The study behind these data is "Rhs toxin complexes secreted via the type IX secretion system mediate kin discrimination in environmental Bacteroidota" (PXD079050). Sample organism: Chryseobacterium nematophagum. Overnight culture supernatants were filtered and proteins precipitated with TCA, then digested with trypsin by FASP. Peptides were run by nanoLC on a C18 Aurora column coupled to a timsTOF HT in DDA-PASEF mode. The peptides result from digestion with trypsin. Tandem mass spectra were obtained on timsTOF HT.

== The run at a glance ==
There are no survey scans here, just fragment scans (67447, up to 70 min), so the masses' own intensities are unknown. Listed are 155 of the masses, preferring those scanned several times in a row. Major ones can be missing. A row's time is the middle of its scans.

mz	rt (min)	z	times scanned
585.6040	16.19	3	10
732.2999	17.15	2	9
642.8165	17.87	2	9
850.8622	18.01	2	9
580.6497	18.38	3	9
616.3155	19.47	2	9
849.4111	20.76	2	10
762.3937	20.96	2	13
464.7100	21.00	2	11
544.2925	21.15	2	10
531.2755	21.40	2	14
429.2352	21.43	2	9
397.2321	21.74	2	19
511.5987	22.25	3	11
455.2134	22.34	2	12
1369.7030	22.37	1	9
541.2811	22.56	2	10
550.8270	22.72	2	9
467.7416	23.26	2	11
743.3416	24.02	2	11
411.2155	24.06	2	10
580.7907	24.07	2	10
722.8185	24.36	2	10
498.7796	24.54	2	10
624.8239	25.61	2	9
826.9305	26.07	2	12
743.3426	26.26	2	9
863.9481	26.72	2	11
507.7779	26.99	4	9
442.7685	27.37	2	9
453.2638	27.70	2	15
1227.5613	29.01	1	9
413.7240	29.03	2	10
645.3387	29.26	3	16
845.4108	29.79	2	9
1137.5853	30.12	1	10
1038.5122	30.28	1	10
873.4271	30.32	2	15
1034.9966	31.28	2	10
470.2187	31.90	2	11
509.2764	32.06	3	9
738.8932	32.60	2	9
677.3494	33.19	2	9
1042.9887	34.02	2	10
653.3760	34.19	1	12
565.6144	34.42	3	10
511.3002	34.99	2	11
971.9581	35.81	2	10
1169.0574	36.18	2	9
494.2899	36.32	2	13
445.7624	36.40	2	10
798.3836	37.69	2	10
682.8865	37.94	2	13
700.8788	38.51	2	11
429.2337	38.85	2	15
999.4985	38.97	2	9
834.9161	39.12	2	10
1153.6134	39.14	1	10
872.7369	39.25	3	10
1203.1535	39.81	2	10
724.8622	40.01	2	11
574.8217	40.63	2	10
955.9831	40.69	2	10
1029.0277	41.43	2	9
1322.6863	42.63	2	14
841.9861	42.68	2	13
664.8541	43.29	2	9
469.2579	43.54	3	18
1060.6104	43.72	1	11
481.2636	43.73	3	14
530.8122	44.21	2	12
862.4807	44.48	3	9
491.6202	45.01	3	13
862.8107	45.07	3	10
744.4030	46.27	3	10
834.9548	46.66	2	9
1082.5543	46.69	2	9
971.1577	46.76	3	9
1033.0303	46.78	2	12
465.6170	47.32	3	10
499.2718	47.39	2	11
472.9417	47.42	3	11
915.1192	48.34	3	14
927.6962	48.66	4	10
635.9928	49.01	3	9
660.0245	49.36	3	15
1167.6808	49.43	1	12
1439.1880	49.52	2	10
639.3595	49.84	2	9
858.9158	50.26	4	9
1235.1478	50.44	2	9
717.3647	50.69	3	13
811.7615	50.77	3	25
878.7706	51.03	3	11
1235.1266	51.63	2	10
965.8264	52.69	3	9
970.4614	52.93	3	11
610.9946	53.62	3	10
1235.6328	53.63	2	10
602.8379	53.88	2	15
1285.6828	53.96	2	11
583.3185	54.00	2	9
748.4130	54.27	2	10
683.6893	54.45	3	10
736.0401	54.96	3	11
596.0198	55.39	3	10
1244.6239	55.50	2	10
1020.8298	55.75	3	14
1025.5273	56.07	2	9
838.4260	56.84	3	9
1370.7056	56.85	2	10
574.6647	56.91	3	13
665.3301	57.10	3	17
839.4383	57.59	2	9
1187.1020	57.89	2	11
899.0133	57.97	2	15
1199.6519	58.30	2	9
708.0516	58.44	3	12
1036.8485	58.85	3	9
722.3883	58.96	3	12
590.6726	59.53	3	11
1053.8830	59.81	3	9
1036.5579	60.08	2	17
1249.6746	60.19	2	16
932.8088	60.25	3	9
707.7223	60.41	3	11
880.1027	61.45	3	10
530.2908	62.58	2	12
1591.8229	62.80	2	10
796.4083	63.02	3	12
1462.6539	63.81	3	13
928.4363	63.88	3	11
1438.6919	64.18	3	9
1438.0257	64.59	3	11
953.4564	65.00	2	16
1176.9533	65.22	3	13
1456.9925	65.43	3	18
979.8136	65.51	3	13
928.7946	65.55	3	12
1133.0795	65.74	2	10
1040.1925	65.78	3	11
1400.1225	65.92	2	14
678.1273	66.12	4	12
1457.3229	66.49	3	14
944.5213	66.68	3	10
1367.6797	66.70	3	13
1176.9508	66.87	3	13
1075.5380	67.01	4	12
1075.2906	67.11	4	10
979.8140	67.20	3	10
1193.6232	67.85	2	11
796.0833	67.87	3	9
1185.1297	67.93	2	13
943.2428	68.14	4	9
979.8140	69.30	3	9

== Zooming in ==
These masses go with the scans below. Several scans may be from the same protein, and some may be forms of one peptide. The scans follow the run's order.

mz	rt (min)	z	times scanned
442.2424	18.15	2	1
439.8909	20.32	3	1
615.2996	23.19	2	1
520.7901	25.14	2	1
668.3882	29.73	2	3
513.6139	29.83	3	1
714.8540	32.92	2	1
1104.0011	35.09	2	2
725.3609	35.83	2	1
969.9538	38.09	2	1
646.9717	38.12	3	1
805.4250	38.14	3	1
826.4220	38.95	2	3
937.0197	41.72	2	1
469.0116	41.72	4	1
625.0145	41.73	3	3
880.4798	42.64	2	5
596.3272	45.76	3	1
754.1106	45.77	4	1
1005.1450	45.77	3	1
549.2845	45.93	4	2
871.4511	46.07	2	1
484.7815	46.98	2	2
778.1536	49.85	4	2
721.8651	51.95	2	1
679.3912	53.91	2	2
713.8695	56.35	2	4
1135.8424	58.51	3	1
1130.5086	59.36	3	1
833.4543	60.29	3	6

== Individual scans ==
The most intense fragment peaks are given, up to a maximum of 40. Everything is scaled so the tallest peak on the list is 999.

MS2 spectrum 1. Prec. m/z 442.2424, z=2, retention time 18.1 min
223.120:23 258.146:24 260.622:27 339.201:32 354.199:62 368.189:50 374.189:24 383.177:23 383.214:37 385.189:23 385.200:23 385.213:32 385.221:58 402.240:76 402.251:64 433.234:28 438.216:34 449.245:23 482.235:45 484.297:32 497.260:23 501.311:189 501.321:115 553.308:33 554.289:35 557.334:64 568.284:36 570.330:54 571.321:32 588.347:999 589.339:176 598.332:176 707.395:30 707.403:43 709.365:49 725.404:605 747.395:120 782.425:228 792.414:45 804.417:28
Call: TGHSVNLR - 0.99
Ions assigned: 354.199 -> y6-H2O++, 385.221 -> y3-NH3, 402.251 -> y3, 433.234 -> precursor-H2O++, 482.235 -> b5, 501.311 -> y4, 570.330 -> y5-H2O, 571.321 -> y5-NH3, 588.347 -> y5, 707.395 -> y6-H2O, 709.365 -> b7, 725.404 -> y6, 782.425 -> y7

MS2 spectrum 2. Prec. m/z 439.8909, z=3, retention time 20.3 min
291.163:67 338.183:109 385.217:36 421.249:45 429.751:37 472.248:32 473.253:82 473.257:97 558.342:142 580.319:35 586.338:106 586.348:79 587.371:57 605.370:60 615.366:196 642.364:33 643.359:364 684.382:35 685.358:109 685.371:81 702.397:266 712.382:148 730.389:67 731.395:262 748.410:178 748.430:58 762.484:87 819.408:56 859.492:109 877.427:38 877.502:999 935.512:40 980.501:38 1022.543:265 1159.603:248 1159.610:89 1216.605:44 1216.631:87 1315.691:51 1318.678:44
Relative to scan 1, the neutral mass is about 434.18 Da heavier. Moved by the same mass: that scan's y4 to 935.512 (y7 here), y5 to 1022.543 (y8 here), y6 to 1159.603 (y9 here), y7 to 1216.631 (y10 here).
Call: TGHSVNLRDYR - 0.99
Ions assigned: 338.183 -> y2, 819.408 -> y6-NH3, 935.512 -> y7, 980.501 -> b9, 1022.543 -> y8, 1159.603 -> y9, 1216.631 -> y10

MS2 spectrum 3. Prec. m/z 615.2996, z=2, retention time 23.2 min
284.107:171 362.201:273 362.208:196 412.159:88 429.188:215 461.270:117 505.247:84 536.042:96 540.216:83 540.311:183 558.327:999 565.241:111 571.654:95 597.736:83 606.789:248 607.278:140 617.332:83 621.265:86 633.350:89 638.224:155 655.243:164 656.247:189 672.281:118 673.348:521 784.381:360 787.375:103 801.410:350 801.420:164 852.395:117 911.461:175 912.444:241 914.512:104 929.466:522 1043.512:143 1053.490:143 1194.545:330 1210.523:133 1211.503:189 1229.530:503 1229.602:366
Call: WNQQDPVSQK - 0.99
Ions assigned: 284.107 -> b2-NH3, 362.201 -> y3, 412.159 -> b3-NH3, 429.188 -> b3, 461.270 -> y4, 540.216 -> b4-NH3, 540.311 -> y5-H2O, 558.327 -> y5, 606.789 -> precursor-NH3++, 655.243 -> b5-NH3, 672.281 -> b5, 673.348 -> y6, 784.381 -> y7-NH3, 801.410 -> y7, 911.461 -> y8-H2O, 912.444 -> y8-NH3, 929.466 -> y8, 1043.512 -> y9

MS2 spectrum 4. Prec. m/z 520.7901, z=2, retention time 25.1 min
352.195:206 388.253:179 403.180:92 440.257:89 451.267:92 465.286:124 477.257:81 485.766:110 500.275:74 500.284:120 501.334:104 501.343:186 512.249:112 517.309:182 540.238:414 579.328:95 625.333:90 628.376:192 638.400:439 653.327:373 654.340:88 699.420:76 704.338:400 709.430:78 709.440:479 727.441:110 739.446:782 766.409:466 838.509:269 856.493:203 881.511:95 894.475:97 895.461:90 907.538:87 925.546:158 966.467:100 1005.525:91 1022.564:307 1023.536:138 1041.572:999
Call: DSVTHIIQK - 0.99
Ions assigned: 352.195 -> int THI, 388.253 -> y3, 403.180 -> b4, 451.267 -> int VTHI, 501.343 -> y4, 512.249 -> a5, 540.238 -> b5, 625.333 -> a6, 638.400 -> y5, 653.327 -> b6, 739.446 -> y6, 766.409 -> b7, 838.509 -> y7, 894.475 -> b8, 907.538 -> y8-H2O, 925.546 -> y8

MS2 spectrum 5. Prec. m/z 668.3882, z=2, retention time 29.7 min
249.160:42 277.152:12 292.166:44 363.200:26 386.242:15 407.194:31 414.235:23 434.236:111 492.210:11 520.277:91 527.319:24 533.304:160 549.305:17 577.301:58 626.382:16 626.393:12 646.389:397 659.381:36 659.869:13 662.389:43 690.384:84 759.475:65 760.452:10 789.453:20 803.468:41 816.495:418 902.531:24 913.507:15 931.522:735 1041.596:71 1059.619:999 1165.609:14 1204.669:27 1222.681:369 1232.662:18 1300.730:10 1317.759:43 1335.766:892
Call: IYKDGILVASTR - 0.99
Ions assigned: 249.160 -> a2, 277.152 -> b2, 292.166 -> int YK, 363.200 -> y3, 407.194 -> int YKD, 414.235 -> int KDGI, 434.236 -> y4, 520.277 -> b4, 533.304 -> y5, 549.305 -> a5, 577.301 -> b5, 646.389 -> y6, 659.381 -> precursor-H2O++, 659.869 -> precursor-NH3++, 662.389 -> a6, 690.384 -> b6, 759.475 -> y7, 803.468 -> b7, 816.495 -> y8, 902.531 -> b8, 913.507 -> y9-H2O, 931.522 -> y9, 1059.619 -> y10, 1204.669 -> y11-H2O, 1222.681 -> y11, 1335.766 -> precursor

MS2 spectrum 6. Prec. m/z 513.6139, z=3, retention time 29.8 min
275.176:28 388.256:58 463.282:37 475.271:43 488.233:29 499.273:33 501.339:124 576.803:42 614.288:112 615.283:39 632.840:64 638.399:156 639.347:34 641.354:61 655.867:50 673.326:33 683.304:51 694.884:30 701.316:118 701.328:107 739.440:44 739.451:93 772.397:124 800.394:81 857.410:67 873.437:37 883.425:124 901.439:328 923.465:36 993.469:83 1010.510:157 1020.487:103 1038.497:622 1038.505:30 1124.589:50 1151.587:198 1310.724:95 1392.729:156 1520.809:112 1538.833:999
Compared with scan 4, the neutral mass is about 498.25 Da heavier. Shared peaks include scan 4's y3, y4, y5 and y6. Shifted by that mass: scan 4's b4 to 901.439 (b8 here), b5 to 1038.497 (b9 here), b6 to 1151.587 (b10 here), b8 to 1392.729 (b12 here).
Call: DLNRDSVTHIIQK - 0.99
Ions assigned: 275.176 -> y2, 388.256 -> y3, 463.282 -> y8++, 475.271 -> y12+++, 501.339 -> y4, 614.288 -> b5, 632.840 -> b11++, 638.399 -> y5, 655.867 -> y11++, 673.326 -> a6, 683.304 -> b6-H2O, 701.316 -> b6, 739.451 -> y6, 772.397 -> a7, 800.394 -> b7, 883.425 -> b8-H2O, 901.439 -> b8, 1010.510 -> a9, 1020.487 -> b9-H2O, 1038.497 -> b9, 1151.587 -> b10, 1310.724 -> y11, 1392.729 -> b12, 1538.833 -> precursor

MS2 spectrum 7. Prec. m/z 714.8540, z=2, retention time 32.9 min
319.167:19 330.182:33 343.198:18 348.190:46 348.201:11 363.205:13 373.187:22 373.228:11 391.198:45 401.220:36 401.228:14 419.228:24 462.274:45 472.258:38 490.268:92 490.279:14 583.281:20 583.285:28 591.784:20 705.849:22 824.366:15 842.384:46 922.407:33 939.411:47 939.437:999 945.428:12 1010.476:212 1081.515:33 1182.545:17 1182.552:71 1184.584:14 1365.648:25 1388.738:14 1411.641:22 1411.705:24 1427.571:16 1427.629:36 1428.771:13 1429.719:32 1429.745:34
Call: FVTAAPQMTYSGR - 0.99
Ions assigned: 330.182 -> b3-H2O, 343.198 -> int VTAA, 348.190 -> b3, 401.220 -> b4-H2O, 419.228 -> b4, 462.274 -> a5, 472.258 -> b5-H2O, 490.268 -> b5, 583.285 -> y5, 591.784 -> y11++, 705.849 -> precursor-H2O++, 824.366 -> y7-H2O, 842.384 -> y7, 922.407 -> y8-NH3, 939.437 -> y8, 1010.476 -> y9, 1081.515 -> y10, 1182.552 -> y11

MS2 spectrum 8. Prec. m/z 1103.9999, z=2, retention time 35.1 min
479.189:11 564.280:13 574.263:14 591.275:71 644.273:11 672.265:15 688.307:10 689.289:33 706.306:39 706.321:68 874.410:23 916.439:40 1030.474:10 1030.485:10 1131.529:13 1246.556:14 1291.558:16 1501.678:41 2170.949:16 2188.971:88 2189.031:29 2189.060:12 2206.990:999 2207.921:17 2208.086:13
Call: YNNSLNPASDTNPLDGTEER - 0.90
Ions assigned: 479.189 -> b4, 574.263 -> b5-H2O, 591.275 -> y5, 688.307 -> b6-H2O, 689.289 -> b6-NH3, 706.306 -> y6, 706.321 -> b6, 874.410 -> b8, 916.439 -> y8, 1030.485 -> y9, 1131.529 -> y10, 1246.556 -> y11, 1291.558 -> b12, 1501.678 -> b14, 2206.990 -> precursor

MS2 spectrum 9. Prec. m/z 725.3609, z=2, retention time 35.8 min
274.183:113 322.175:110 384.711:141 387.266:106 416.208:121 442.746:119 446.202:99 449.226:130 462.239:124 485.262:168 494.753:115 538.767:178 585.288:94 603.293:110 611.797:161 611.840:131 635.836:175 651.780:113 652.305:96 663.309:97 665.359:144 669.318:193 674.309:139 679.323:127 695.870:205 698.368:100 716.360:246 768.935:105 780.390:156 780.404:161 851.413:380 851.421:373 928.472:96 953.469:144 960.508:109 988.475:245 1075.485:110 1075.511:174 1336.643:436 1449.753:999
Call: INFSHADYDLVR - 0.99
Ions assigned: 274.183 -> y2, 387.266 -> y3, 462.239 -> b4, 494.753 -> y8++, 603.293 -> y10-NH3++, 611.797 -> y10++, 665.359 -> y5, 716.360 -> precursor-H2O++, 780.390 -> y6, 851.421 -> y7, 988.475 -> y8, 1075.511 -> y9, 1336.643 -> y11

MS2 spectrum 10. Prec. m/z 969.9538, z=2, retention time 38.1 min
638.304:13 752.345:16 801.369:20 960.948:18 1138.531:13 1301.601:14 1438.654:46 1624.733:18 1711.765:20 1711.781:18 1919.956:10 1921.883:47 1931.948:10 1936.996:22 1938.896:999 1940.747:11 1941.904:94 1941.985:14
Call: NISWHYGDLTHYYNR - 0.90
Ions assigned: 638.304 -> b5, 752.345 -> y5, 801.369 -> b6, 960.948 -> precursor-H2O++, 1138.531 -> y9, 1301.601 -> y10, 1438.654 -> y11, 1624.733 -> y12, 1711.765 -> y13, 1938.896 -> precursor

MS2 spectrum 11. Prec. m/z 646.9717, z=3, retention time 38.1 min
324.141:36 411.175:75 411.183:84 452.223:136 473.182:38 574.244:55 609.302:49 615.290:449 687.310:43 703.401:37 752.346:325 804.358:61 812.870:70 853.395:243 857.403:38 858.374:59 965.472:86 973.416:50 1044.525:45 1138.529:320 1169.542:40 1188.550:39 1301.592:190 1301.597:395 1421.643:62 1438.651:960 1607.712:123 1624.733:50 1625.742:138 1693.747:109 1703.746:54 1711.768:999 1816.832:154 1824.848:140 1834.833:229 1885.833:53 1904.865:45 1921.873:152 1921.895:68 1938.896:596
The same neutral mass as scan 10, in a different charge state and at about the same time. Recurring here: scan 10's y5, y9, y10, y11, y12 and y13.
Call: NISWHYGDLTHYYNR - 0.99
Ions assigned: 411.175 -> int SWH, 452.223 -> y3, 473.182 -> int HYGD, 574.244 -> int SWHY, 615.290 -> y4, 752.346 -> y5, 804.358 -> y12-NH3++, 812.870 -> y12++, 853.395 -> y6, 973.416 -> b8, 1138.529 -> y9, 1169.542 -> b10-H2O, 1301.592 -> y10, 1438.651 -> y11, 1607.712 -> y12-NH3, 1624.733 -> y12, 1693.747 -> y13-H2O, 1711.768 -> y13, 1824.848 -> y14, 1938.896 -> precursor

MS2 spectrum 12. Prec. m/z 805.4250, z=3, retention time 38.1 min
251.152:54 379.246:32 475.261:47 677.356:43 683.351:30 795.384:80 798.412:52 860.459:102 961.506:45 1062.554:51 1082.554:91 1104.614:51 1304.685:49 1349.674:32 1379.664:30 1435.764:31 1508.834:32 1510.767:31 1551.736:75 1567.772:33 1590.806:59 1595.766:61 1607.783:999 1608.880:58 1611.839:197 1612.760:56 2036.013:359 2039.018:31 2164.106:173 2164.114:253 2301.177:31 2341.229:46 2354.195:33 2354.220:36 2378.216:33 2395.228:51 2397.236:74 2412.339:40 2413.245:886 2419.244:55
Call: LHKPLC[Carbamidomethyl]VFDLETTGTNIGKDR - 0.90
Ions assigned: 251.152 -> b2, 379.246 -> b3, 475.261 -> y4, 860.459 -> y8, 961.506 -> y9, 1062.554 -> y10, 1082.554 -> y19++, 1304.685 -> y12, 1611.839 -> b14, 2036.013 -> y18, 2164.106 -> y19, 2301.177 -> y20

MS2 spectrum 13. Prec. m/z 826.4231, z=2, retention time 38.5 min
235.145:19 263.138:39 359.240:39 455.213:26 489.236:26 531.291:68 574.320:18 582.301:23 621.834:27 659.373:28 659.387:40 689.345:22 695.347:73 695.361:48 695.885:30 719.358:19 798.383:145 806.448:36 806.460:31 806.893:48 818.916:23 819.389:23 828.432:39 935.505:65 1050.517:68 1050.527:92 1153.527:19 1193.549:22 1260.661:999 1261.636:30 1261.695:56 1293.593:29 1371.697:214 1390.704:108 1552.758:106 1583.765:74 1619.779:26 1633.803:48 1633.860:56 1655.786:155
Call: VYEPIDEFKGDIAR - 0.99
Ions assigned: 235.145 -> a2, 263.138 -> b2, 359.240 -> y3, 455.213 -> int EPID, 489.236 -> b4, 531.291 -> y5, 582.301 -> y10++, 621.834 -> y11-H2O++, 659.387 -> y6, 695.361 -> y12++, 806.448 -> y7, 935.505 -> y8, 1050.517 -> y9, 1260.661 -> y11, 1293.593 -> b11, 1371.697 -> y12-H2O, 1552.758 -> y13

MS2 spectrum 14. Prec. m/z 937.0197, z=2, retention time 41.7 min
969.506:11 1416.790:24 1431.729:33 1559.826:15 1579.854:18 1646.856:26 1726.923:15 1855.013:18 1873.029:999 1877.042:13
Call: ILSKPEHVGNVLEYFK - 0.90
Ions assigned: 969.506 -> y8, 1416.790 -> b13, 1431.729 -> y12, 1559.826 -> y13, 1579.854 -> b14, 1646.856 -> y14, 1726.923 -> b15, 1873.029 -> precursor

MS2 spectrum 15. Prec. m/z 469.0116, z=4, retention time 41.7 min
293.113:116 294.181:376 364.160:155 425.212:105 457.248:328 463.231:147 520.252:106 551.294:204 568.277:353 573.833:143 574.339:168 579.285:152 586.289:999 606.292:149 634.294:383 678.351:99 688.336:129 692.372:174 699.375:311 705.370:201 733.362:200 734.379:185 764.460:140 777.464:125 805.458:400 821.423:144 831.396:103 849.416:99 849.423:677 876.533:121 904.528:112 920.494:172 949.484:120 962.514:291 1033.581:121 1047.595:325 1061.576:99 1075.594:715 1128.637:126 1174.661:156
Call: ILSKPEHVGNVLEYFK - 0.90
Ions assigned: 293.113 -> int EY, 294.181 -> y2, 364.160 -> int PEH, 457.248 -> y3, 463.231 -> int PEHV, 520.252 -> int PEHVG, 568.277 -> y4-H2O, 586.289 -> y4, 634.294 -> int PEHVGN, 699.375 -> y5, 777.464 -> a7, 805.458 -> b7, 876.533 -> a8, 904.528 -> b8, 1047.595 -> a10, 1075.594 -> b10, 1174.661 -> b11

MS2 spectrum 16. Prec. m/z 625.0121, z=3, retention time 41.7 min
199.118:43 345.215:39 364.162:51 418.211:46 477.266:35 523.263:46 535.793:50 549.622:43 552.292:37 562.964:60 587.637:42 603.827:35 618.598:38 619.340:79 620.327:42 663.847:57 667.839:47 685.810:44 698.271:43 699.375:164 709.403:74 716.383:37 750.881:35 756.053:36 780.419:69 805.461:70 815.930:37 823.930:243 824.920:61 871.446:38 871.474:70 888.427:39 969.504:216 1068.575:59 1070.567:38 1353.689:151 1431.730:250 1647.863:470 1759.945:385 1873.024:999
Call: ILSKPEHVGNVLEYFK - 0.99
Ions assigned: 364.162 -> int PEH, 549.622 -> y14+++, 619.340 -> precursor-NH3+++, 667.839 -> y11++, 699.375 -> y5, 780.419 -> y13++, 805.461 -> b7, 823.930 -> y14++, 871.474 -> y15-H2O++, 969.504 -> y8, 1068.575 -> y9, 1431.730 -> y12, 1759.945 -> y15, 1873.024 -> precursor

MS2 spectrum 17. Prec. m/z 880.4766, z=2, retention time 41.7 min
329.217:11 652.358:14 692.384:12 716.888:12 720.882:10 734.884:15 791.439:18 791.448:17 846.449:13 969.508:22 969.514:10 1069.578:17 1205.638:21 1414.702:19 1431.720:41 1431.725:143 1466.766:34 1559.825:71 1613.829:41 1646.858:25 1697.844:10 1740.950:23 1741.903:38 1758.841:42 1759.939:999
Against scan 16, the neutral mass is about 113.08 Da lighter. Recurring here: that scan's y8 and y12. Moved by the same mass: scan 16's b7 to 692.384 (b6 here), y15 to 1646.858 (y14 here).
Call: LSKPEHVGNVLEYFK - 0.99
Ions assigned: 329.217 -> b3, 652.358 -> b12++, 692.384 -> b6, 791.439 -> b7, 969.508 -> y8, 1205.638 -> y10, 1414.702 -> y12-NH3, 1431.725 -> y12, 1466.766 -> b13, 1559.825 -> y13, 1613.829 -> b14, 1646.858 -> y14, 1759.939 -> precursor

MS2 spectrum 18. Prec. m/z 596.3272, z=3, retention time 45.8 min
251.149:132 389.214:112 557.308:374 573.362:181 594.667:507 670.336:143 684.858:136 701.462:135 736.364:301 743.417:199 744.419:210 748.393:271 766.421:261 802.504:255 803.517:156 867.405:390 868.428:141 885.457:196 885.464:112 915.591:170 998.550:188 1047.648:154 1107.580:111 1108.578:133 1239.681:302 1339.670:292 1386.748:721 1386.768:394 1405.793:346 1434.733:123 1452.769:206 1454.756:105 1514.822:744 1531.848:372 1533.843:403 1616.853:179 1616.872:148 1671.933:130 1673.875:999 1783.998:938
Call: LGMVFLQLHDNFKPK - 0.99
Ions assigned: 389.214 -> int FLQ, 743.417 -> y12++, 748.393 -> y6, 868.428 -> y7-NH3, 885.457 -> y7, 998.550 -> y8, 1108.578 -> y9-H2O, 1239.681 -> y10, 1386.748 -> y11, 1616.853 -> y13, 1673.875 -> y14

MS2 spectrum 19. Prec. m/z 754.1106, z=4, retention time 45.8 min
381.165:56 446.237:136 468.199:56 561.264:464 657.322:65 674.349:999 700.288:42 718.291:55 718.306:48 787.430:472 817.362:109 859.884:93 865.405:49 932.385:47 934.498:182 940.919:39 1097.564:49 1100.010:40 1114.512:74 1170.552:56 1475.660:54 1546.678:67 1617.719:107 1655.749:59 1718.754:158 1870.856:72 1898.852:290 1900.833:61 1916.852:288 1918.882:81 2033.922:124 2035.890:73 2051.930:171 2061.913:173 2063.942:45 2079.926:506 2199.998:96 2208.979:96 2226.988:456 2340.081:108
Call: GWHSSYVDTYNVHATPTYFILDANNK - 0.99
Ions assigned: 381.165 -> b3, 446.237 -> y4, 468.199 -> b4, 561.264 -> y5, 657.322 -> y6-NH3, 674.349 -> y6, 700.288 -> b6-H2O, 718.291 -> b6, 787.430 -> y7, 817.362 -> b7, 859.884 -> b15++, 932.385 -> b8, 934.498 -> y8, 1097.564 -> y9, 1170.552 -> b20++, 1546.678 -> b13, 1617.719 -> b14, 1718.754 -> b15, 1898.852 -> b17-H2O, 1916.852 -> b17, 2051.930 -> a18, 2061.913 -> b18-H2O, 2079.926 -> b18, 2208.979 -> b19-H2O, 2226.988 -> b19, 2340.081 -> b20

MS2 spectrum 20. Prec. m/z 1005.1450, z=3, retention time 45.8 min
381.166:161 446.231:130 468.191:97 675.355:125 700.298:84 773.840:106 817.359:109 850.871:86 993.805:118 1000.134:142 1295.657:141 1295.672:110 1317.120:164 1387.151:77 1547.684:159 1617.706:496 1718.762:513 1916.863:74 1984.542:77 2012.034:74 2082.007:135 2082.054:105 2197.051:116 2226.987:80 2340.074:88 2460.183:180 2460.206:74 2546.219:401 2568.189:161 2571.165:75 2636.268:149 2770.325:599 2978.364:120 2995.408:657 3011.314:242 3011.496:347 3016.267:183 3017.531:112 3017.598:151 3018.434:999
The same neutral mass as scan 19, at another charge and at about the same time. Shared peaks include scan 19's b4, b7, b14, b15, b17, b19, b20 and y4.
Call: GWHSSYVDTYNVHATPTYFILDANNK - 0.90
Ions assigned: 381.166 -> b3, 446.231 -> y4, 468.191 -> b4, 773.840 -> b13++, 817.359 -> b7, 850.871 -> b15-H2O++, 1295.657 -> y11, 1317.120 -> y23++, 1617.706 -> b14, 1718.762 -> b15, 1916.863 -> b17, 2082.007 -> y18, 2197.051 -> y19, 2226.987 -> b19, 2340.074 -> b20, 2546.219 -> y22, 2568.189 -> b22, 2770.325 -> y24

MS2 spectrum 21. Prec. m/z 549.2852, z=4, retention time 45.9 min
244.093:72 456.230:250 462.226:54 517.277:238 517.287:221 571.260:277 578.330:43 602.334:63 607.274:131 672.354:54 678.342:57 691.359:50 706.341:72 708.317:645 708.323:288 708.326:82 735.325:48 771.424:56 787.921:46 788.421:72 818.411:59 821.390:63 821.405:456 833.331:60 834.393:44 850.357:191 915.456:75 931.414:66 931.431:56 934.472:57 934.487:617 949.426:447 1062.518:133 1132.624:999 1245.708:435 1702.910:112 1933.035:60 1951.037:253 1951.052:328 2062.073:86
Call: DQFTKDDVIVVLLHDHGSR - 0.99
Ions assigned: 244.093 -> b2, 456.230 -> y4, 517.277 -> y9++, 571.260 -> y5, 708.317 -> y6, 735.325 -> b6, 787.921 -> y14++, 788.421 -> y14++ M+1, 821.405 -> y7, 833.331 -> b7-NH3, 850.357 -> b7, 931.414 -> b8-H2O, 934.487 -> y8, 949.426 -> b8, 1062.518 -> b9, 1132.624 -> y10, 1245.708 -> y11, 1702.910 -> y15, 1933.035 -> y17-H2O, 1951.037 -> y17, 2062.073 -> y18-NH3

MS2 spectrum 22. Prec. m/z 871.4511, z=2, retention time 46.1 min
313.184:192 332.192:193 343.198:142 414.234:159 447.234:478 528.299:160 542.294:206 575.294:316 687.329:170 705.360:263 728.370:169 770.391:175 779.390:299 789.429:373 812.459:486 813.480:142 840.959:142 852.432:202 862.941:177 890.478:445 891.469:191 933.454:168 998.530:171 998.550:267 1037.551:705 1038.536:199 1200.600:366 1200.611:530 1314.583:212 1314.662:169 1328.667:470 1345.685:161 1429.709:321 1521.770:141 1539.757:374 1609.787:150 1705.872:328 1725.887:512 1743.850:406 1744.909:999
Call: IAQTGAYFTTLQWNK - 0.99
Ions assigned: 313.184 -> b3, 343.198 -> int TLQ, 414.234 -> b4, 447.234 -> y3, 542.294 -> b6, 575.294 -> y4, 705.360 -> b7, 770.391 -> y13-H2O++, 779.390 -> y13++, 789.429 -> y6, 852.432 -> b8, 862.941 -> precursor-NH3++, 890.478 -> y7, 1037.551 -> y8, 1200.600 -> y9, 1328.667 -> y11, 1429.709 -> y12, 1539.757 -> y13-H2O

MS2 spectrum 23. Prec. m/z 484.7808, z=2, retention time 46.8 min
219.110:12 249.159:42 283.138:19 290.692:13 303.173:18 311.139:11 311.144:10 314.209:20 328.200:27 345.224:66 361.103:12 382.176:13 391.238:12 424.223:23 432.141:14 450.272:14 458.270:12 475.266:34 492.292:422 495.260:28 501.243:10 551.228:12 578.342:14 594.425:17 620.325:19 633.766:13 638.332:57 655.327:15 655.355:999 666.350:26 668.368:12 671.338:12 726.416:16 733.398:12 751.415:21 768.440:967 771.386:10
Call: SLLYFAVR - 0.99
Ions assigned: 311.139 -> int YF, 314.209 -> b3, 328.200 -> y3-NH3, 345.224 -> y3, 382.176 -> int YFA, 424.223 -> int LYF, 475.266 -> y4-NH3, 492.292 -> y4, 495.260 -> int LYFA, 638.332 -> y5-NH3, 655.355 -> y5, 751.415 -> y6-NH3, 768.440 -> y6

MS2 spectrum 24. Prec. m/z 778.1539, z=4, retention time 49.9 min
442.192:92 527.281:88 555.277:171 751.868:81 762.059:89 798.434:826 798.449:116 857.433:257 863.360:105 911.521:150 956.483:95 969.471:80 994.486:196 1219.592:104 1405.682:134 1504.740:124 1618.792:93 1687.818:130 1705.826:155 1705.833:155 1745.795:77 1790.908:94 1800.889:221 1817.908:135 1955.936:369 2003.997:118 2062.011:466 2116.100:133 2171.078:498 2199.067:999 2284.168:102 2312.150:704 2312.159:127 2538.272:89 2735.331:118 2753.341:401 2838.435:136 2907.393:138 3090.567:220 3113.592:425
Call: NRNPFIDHPQWVNSIWGHIPETNIPK - 0.90
Ions assigned: 442.192 -> int PETN, 555.277 -> int PETNI, 798.434 -> y7, 857.433 -> b7, 911.521 -> y8, 994.486 -> b8, 1219.592 -> b10, 1405.682 -> b11, 1504.740 -> b12, 1618.792 -> b13, 1687.818 -> b14-H2O, 1705.826 -> b14, 1800.889 -> b15-H2O, 2062.011 -> b17, 2116.100 -> y18, 2171.078 -> a18, 2199.067 -> b18, 2284.168 -> a19, 2312.150 -> b19, 2735.331 -> b23-H2O, 2753.341 -> b23

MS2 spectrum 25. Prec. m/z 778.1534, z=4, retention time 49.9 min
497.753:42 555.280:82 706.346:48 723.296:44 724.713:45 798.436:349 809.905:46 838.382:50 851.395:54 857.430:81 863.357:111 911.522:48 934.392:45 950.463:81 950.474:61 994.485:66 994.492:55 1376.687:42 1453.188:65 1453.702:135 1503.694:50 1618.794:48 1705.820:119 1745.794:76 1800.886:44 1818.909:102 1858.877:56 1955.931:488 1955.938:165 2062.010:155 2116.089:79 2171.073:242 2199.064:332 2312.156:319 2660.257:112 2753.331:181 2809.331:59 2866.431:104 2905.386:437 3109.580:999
The same precursor as scan 24 and at about the same time. The peaks in common include scan 24's b14, b17, b18, b19, b23, y7, y8 and y18.
Call: NRNPFIDHPQWVNSIWGHIPETNIPK - 0.90
Ions assigned: 497.753 -> b8++, 555.280 -> int PETNI, 798.436 -> y7, 809.905 -> b13++, 857.430 -> b7, 911.522 -> y8, 994.485 -> b8, 1618.794 -> b13, 1705.820 -> b14, 1800.886 -> b15-H2O, 1818.909 -> b15, 2062.010 -> b17, 2116.089 -> y18, 2171.073 -> a18, 2199.064 -> b18, 2312.156 -> b19, 2753.331 -> b23, 2866.431 -> b24, 3109.580 -> precursor
Probable co-eluting peptide: SNPFSDFEKVPLAGNAFITHAPDNC[Carbamidomethyl]TEK, charge 4, m/z 777.37; its peaks: 863.357 -> y7, 934.392 -> y8, 1503.694 -> y13, 1745.794 -> y16, 1858.877 -> y17, 1955.931 -> y18, 2905.386 -> y26

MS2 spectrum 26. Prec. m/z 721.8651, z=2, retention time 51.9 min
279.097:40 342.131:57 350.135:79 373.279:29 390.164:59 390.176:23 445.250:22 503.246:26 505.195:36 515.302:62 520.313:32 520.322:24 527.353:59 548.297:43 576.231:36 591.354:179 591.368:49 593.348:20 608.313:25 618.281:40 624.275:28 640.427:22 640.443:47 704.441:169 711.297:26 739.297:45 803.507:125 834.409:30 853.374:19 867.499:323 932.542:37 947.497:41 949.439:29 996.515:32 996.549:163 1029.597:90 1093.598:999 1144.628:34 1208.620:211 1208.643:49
Call: AYDPEYIAM[Oxidation]LLK - 0.99
Ions assigned: 279.097 -> int YD, 342.131 -> int DPE, 350.135 -> b3, 373.279 -> y3, 390.164 -> int PEY, 445.250 -> int IAM[Oxidation]L, 505.195 -> int YDPE, 520.313 -> y4, 527.353 -> y5-CH4SO, 576.231 -> b5, 591.354 -> y5, 640.443 -> y6-CH4SO, 704.441 -> y6, 711.297 -> a6, 739.297 -> b6, 803.507 -> y7-CH4SO, 867.499 -> y7, 932.542 -> y8-CH4SO, 996.549 -> y8, 1029.597 -> y9-CH4SO, 1093.598 -> y9, 1144.628 -> y10-CH4SO, 1208.620 -> y10

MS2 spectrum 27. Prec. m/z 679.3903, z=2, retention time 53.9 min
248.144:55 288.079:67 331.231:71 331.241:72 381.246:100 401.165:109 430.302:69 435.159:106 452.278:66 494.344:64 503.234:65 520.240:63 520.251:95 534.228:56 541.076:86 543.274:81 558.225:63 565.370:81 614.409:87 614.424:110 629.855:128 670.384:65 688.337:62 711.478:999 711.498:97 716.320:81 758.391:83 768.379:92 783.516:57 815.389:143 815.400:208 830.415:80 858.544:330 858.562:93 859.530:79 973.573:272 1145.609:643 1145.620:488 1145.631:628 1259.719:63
Call: VLGDDFPALVLAK - 0.99
Ions assigned: 331.231 -> y3, 401.165 -> int LGDD, 430.302 -> y4, 565.370 -> int PALVLA, 614.424 -> y6, 629.855 -> y12++, 670.384 -> precursor-H2O++, 711.478 -> y7, 815.389 -> b8, 858.544 -> y8, 973.573 -> y9, 1145.620 -> y11

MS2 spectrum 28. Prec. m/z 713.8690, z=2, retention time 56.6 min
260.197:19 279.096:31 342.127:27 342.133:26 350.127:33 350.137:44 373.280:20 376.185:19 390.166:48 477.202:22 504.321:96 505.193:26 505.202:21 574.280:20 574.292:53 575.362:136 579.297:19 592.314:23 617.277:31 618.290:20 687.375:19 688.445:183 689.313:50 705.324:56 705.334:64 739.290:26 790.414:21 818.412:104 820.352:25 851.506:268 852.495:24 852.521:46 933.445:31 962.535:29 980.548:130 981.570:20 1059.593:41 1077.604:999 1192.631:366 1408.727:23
Relative to scan 26, the neutral mass is about 15.99 Da lighter. Shared peaks include that scan's b3, b6 and y3. Moved by the same mass: scan 26's y4 to 504.321, y5 to 575.362, y6 to 688.445, y7 to 851.506, y8 to 980.548.
Call: AYDPEYIAMLLK - 0.99
Ions assigned: 260.197 -> y2, 279.096 -> int YD, 342.133 -> int DPE, 350.137 -> b3, 373.280 -> y3, 390.166 -> int PEY, 504.321 -> y4, 505.193 -> int YDPE, 574.292 -> int PEYIA, 575.362 -> y5, 688.445 -> y6, 705.324 -> int PEYIAM, 739.290 -> b6, 851.506 -> y7, 962.535 -> y8-H2O, 980.548 -> y8, 1059.593 -> y9-H2O, 1077.604 -> y9, 1192.631 -> y10

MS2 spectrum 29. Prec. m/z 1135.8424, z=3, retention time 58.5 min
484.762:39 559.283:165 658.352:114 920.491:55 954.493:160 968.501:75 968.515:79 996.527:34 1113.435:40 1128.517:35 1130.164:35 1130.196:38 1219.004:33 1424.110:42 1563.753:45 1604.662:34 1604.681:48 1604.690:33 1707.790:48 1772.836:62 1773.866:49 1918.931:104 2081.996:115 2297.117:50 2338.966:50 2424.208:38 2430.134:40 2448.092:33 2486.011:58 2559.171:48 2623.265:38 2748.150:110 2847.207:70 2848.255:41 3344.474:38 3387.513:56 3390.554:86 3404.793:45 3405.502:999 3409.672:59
Call: EHMM[Oxidation]PQSTFYSNYPMYSDLFYVVPTDAR - 0.40; EHM[Oxidation]MPQSTFYSNYPMYSDLFYVVPTDAR - 0.40; EHMMPQSTFYSNYPM[Oxidation]YSDLFYVVPTDAR - 0.05
Ions assigned (best match): 559.283 -> y5, 658.352 -> y6, 920.491 -> y8, 1113.435 -> b18++, 1130.164 -> precursor-NH3+++, 1424.110 -> b23++, 1773.866 -> y15, 2338.966 -> b19, 2430.134 -> y20-H2O, 2486.011 -> b20, 2748.150 -> b22, 2847.207 -> b23, 3405.502 -> precursor

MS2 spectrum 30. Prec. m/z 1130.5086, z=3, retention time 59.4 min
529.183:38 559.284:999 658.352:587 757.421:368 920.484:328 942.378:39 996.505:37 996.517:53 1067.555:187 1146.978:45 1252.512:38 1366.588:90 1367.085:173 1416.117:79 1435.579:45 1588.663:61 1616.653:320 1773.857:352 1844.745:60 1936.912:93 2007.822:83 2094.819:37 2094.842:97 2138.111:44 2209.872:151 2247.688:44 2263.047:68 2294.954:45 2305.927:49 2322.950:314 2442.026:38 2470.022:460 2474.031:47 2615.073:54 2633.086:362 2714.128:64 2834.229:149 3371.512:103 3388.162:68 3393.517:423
Call: EHMMPQSTFYSNYPMYSDLFYVVPTDAR - 0.99
Ions assigned: 559.284 -> y5, 658.352 -> y6, 757.421 -> y7, 920.484 -> y8, 942.378 -> b8, 1067.555 -> y9, 1252.512 -> b10, 1366.588 -> b22++, 1367.085 -> b22++ M+1, 1416.117 -> b23++, 1435.579 -> b12-H2O, 1588.663 -> a13, 1616.653 -> b13, 1773.857 -> y15, 1844.745 -> b15, 1936.912 -> y16, 2007.822 -> b16, 2094.842 -> b17, 2209.872 -> b18, 2294.954 -> a19, 2305.927 -> b19-NH3, 2322.950 -> b19, 2442.026 -> a20, 2470.022 -> b20, 2615.073 -> b21-H2O, 2633.086 -> b21, 2714.128 -> b22-H2O

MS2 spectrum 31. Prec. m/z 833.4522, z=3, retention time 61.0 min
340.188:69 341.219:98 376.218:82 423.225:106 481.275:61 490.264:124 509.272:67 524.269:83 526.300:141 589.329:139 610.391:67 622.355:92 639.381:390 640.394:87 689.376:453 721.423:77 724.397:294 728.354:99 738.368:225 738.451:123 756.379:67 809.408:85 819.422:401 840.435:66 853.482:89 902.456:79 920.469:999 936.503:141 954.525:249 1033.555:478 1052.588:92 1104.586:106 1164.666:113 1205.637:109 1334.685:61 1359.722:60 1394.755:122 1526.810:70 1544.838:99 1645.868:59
Call: LINANIVDTPLETAITQTVNGTAK as its M+1 isotope - 0.90
Ions assigned: 340.188 -> int PLE, 341.219 -> b3, 376.218 -> y4, 490.264 -> y5, 509.272 -> b5-NH3, 526.300 -> b5, 589.329 -> y6, 622.355 -> b6-NH3, 639.381 -> b6, 721.423 -> b7-NH3, 738.451 -> b7, 853.482 -> b8, 902.456 -> y9-NH3, 936.503 -> b9-H2O, 954.525 -> b9, 1033.555 -> b10-H2O, 1164.666 -> b11, 1394.755 -> b13, 1526.810 -> y15-NH3

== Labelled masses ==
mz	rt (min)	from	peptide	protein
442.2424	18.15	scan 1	TGHSVNLR	T9SS C-terminal target domain-containing protein (A0A3M7LF51)
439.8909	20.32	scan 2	TGHSVNLRDYR	T9SS C-terminal target domain-containing protein (A0A3M7LF51)
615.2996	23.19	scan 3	WNQQDPVSQK	T9SS C-terminal target domain-containing protein (A0A3M7LF51)
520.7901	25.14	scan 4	DSVTHIIQK	Nicotinamidase (A0A3M7LFD1)
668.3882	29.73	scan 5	IYKDGILVASTR	T9SS C-terminal target domain-containing protein (A0A3M7LF51)
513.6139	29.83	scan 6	DLNRDSVTHIIQK	Nicotinamidase (A0A3M7LFD1)
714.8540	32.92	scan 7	FVTAAPQMTYSGR	T9SS C-terminal target domain-containing protein (A0A3M7LF51)
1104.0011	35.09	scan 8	YNNSLNPASDTNPLDGTEER	T9SS C-terminal target domain-containing protein (A0A3M7LF51)
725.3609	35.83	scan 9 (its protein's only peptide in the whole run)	INFSHADYDLVR	pyk (rests on one peptide)
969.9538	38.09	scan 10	NISWHYGDLTHYYNR	T9SS C-terminal target domain-containing protein (A0A3M7LF51)
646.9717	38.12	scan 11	NISWHYGDLTHYYNR	T9SS C-terminal target domain-containing protein (A0A3M7LF51)
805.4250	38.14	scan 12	LHKPLC[Carbamidomethyl]VFDLETTGTNIGKDR	3'-5' exonuclease (A0A3M7LB19)
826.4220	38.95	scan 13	VYEPIDEFKGDIAR	T9SS C-terminal target domain-containing protein (A0A3M7LF51)
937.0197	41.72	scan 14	ILSKPEHVGNVLEYFK	TlpA family protein disulfide reductase (A0A3M7LEG8)
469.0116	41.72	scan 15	ILSKPEHVGNVLEYFK	TlpA family protein disulfide reductase (A0A3M7LEG8)
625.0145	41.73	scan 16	ILSKPEHVGNVLEYFK	TlpA family protein disulfide reductase (A0A3M7LEG8)
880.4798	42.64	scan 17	LSKPEHVGNVLEYFK	TlpA family protein disulfide reductase (A0A3M7LEG8)
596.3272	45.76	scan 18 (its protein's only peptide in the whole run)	LGMVFLQLHDNFKPK	DUF72 domain-containing protein (A0A3M7TG87) (rests on one peptide)
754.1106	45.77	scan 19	GWHSSYVDTYNVHATPTYFILDANNK	TlpA family protein disulfide reductase (A0A3M7LEG8)
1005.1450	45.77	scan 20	GWHSSYVDTYNVHATPTYFILDANNK	TlpA family protein disulfide reductase (A0A3M7LEG8)
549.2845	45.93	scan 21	DQFTKDDVIVVLLHDHGSR	Pyridoxal-phosphate dependent enzyme (A0A3M7TI18)
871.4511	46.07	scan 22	IAQTGAYFTTLQWNK	T9SS C-terminal target domain-containing protein (A0A3M7LF51)
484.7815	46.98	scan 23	SLLYFAVR	T9SS C-terminal target domain-containing protein (A0A3M7LF51)
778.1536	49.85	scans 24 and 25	NRNPFIDHPQWVNSIWGHIPETNIPK	T9SS C-terminal target domain-containing protein (A0A3M7LF51)
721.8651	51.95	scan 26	AYDPEYIAM[Oxidation]LLK	T9SS C-terminal target domain-containing protein (A0A3M7LF51)
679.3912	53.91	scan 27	VLGDDFPALVLAK	Pyridoxal-phosphate dependent enzyme (A0A3M7TI18)
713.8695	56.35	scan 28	AYDPEYIAMLLK	T9SS C-terminal target domain-containing protein (A0A3M7LF51)
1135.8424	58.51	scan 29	EHMM[Oxidation]PQSTFYSNYPMYSDLFYVVPTDAR (site uncertain)	T9SS C-terminal target domain-containing protein (A0A3M7LF51)
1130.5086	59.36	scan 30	EHMMPQSTFYSNYPMYSDLFYVVPTDAR	T9SS C-terminal target domain-containing protein (A0A3M7LF51)
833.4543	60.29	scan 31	LINANIVDTPLETAITQTVNGTAK as its M+1 isotope	RHS repeat protein (A0A3M7L862)

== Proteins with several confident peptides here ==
- Scans 1, 2, 3, 5, 7, 8, 10, 11, 13, 22, 23, 24, 25, 26, 28, 29 and 30: 13 peptides of T9SS C-terminal target domain-containing protein (D1632_11065, A0A3M7LF51). These scans cover residues 47-61, 113-140, 184-205, 215-256, 270-295, 302-316, 327-338, 408-418 and 466-478 of its 623 residues.
- Scans 4 and 6: 2 peptides of Nicotinamidase (D1632_11120, A0A3M7LFD1). These scans cover residues 96-108 of its 201 residues.
- Scans 14, 15, 16, 17, 19 and 20: 3 peptides of TlpA family protein disulfide reductase (D1632_04710, A0A3M7LEG8). These scans cover residues 385-426 of its 428 residues.
- Scans 21 and 27: 2 peptides of Pyridoxal-phosphate dependent enzyme (D1631_07835, A0A3M7TI18). These scans cover residues 22-34 and 291-309 of its 327 residues.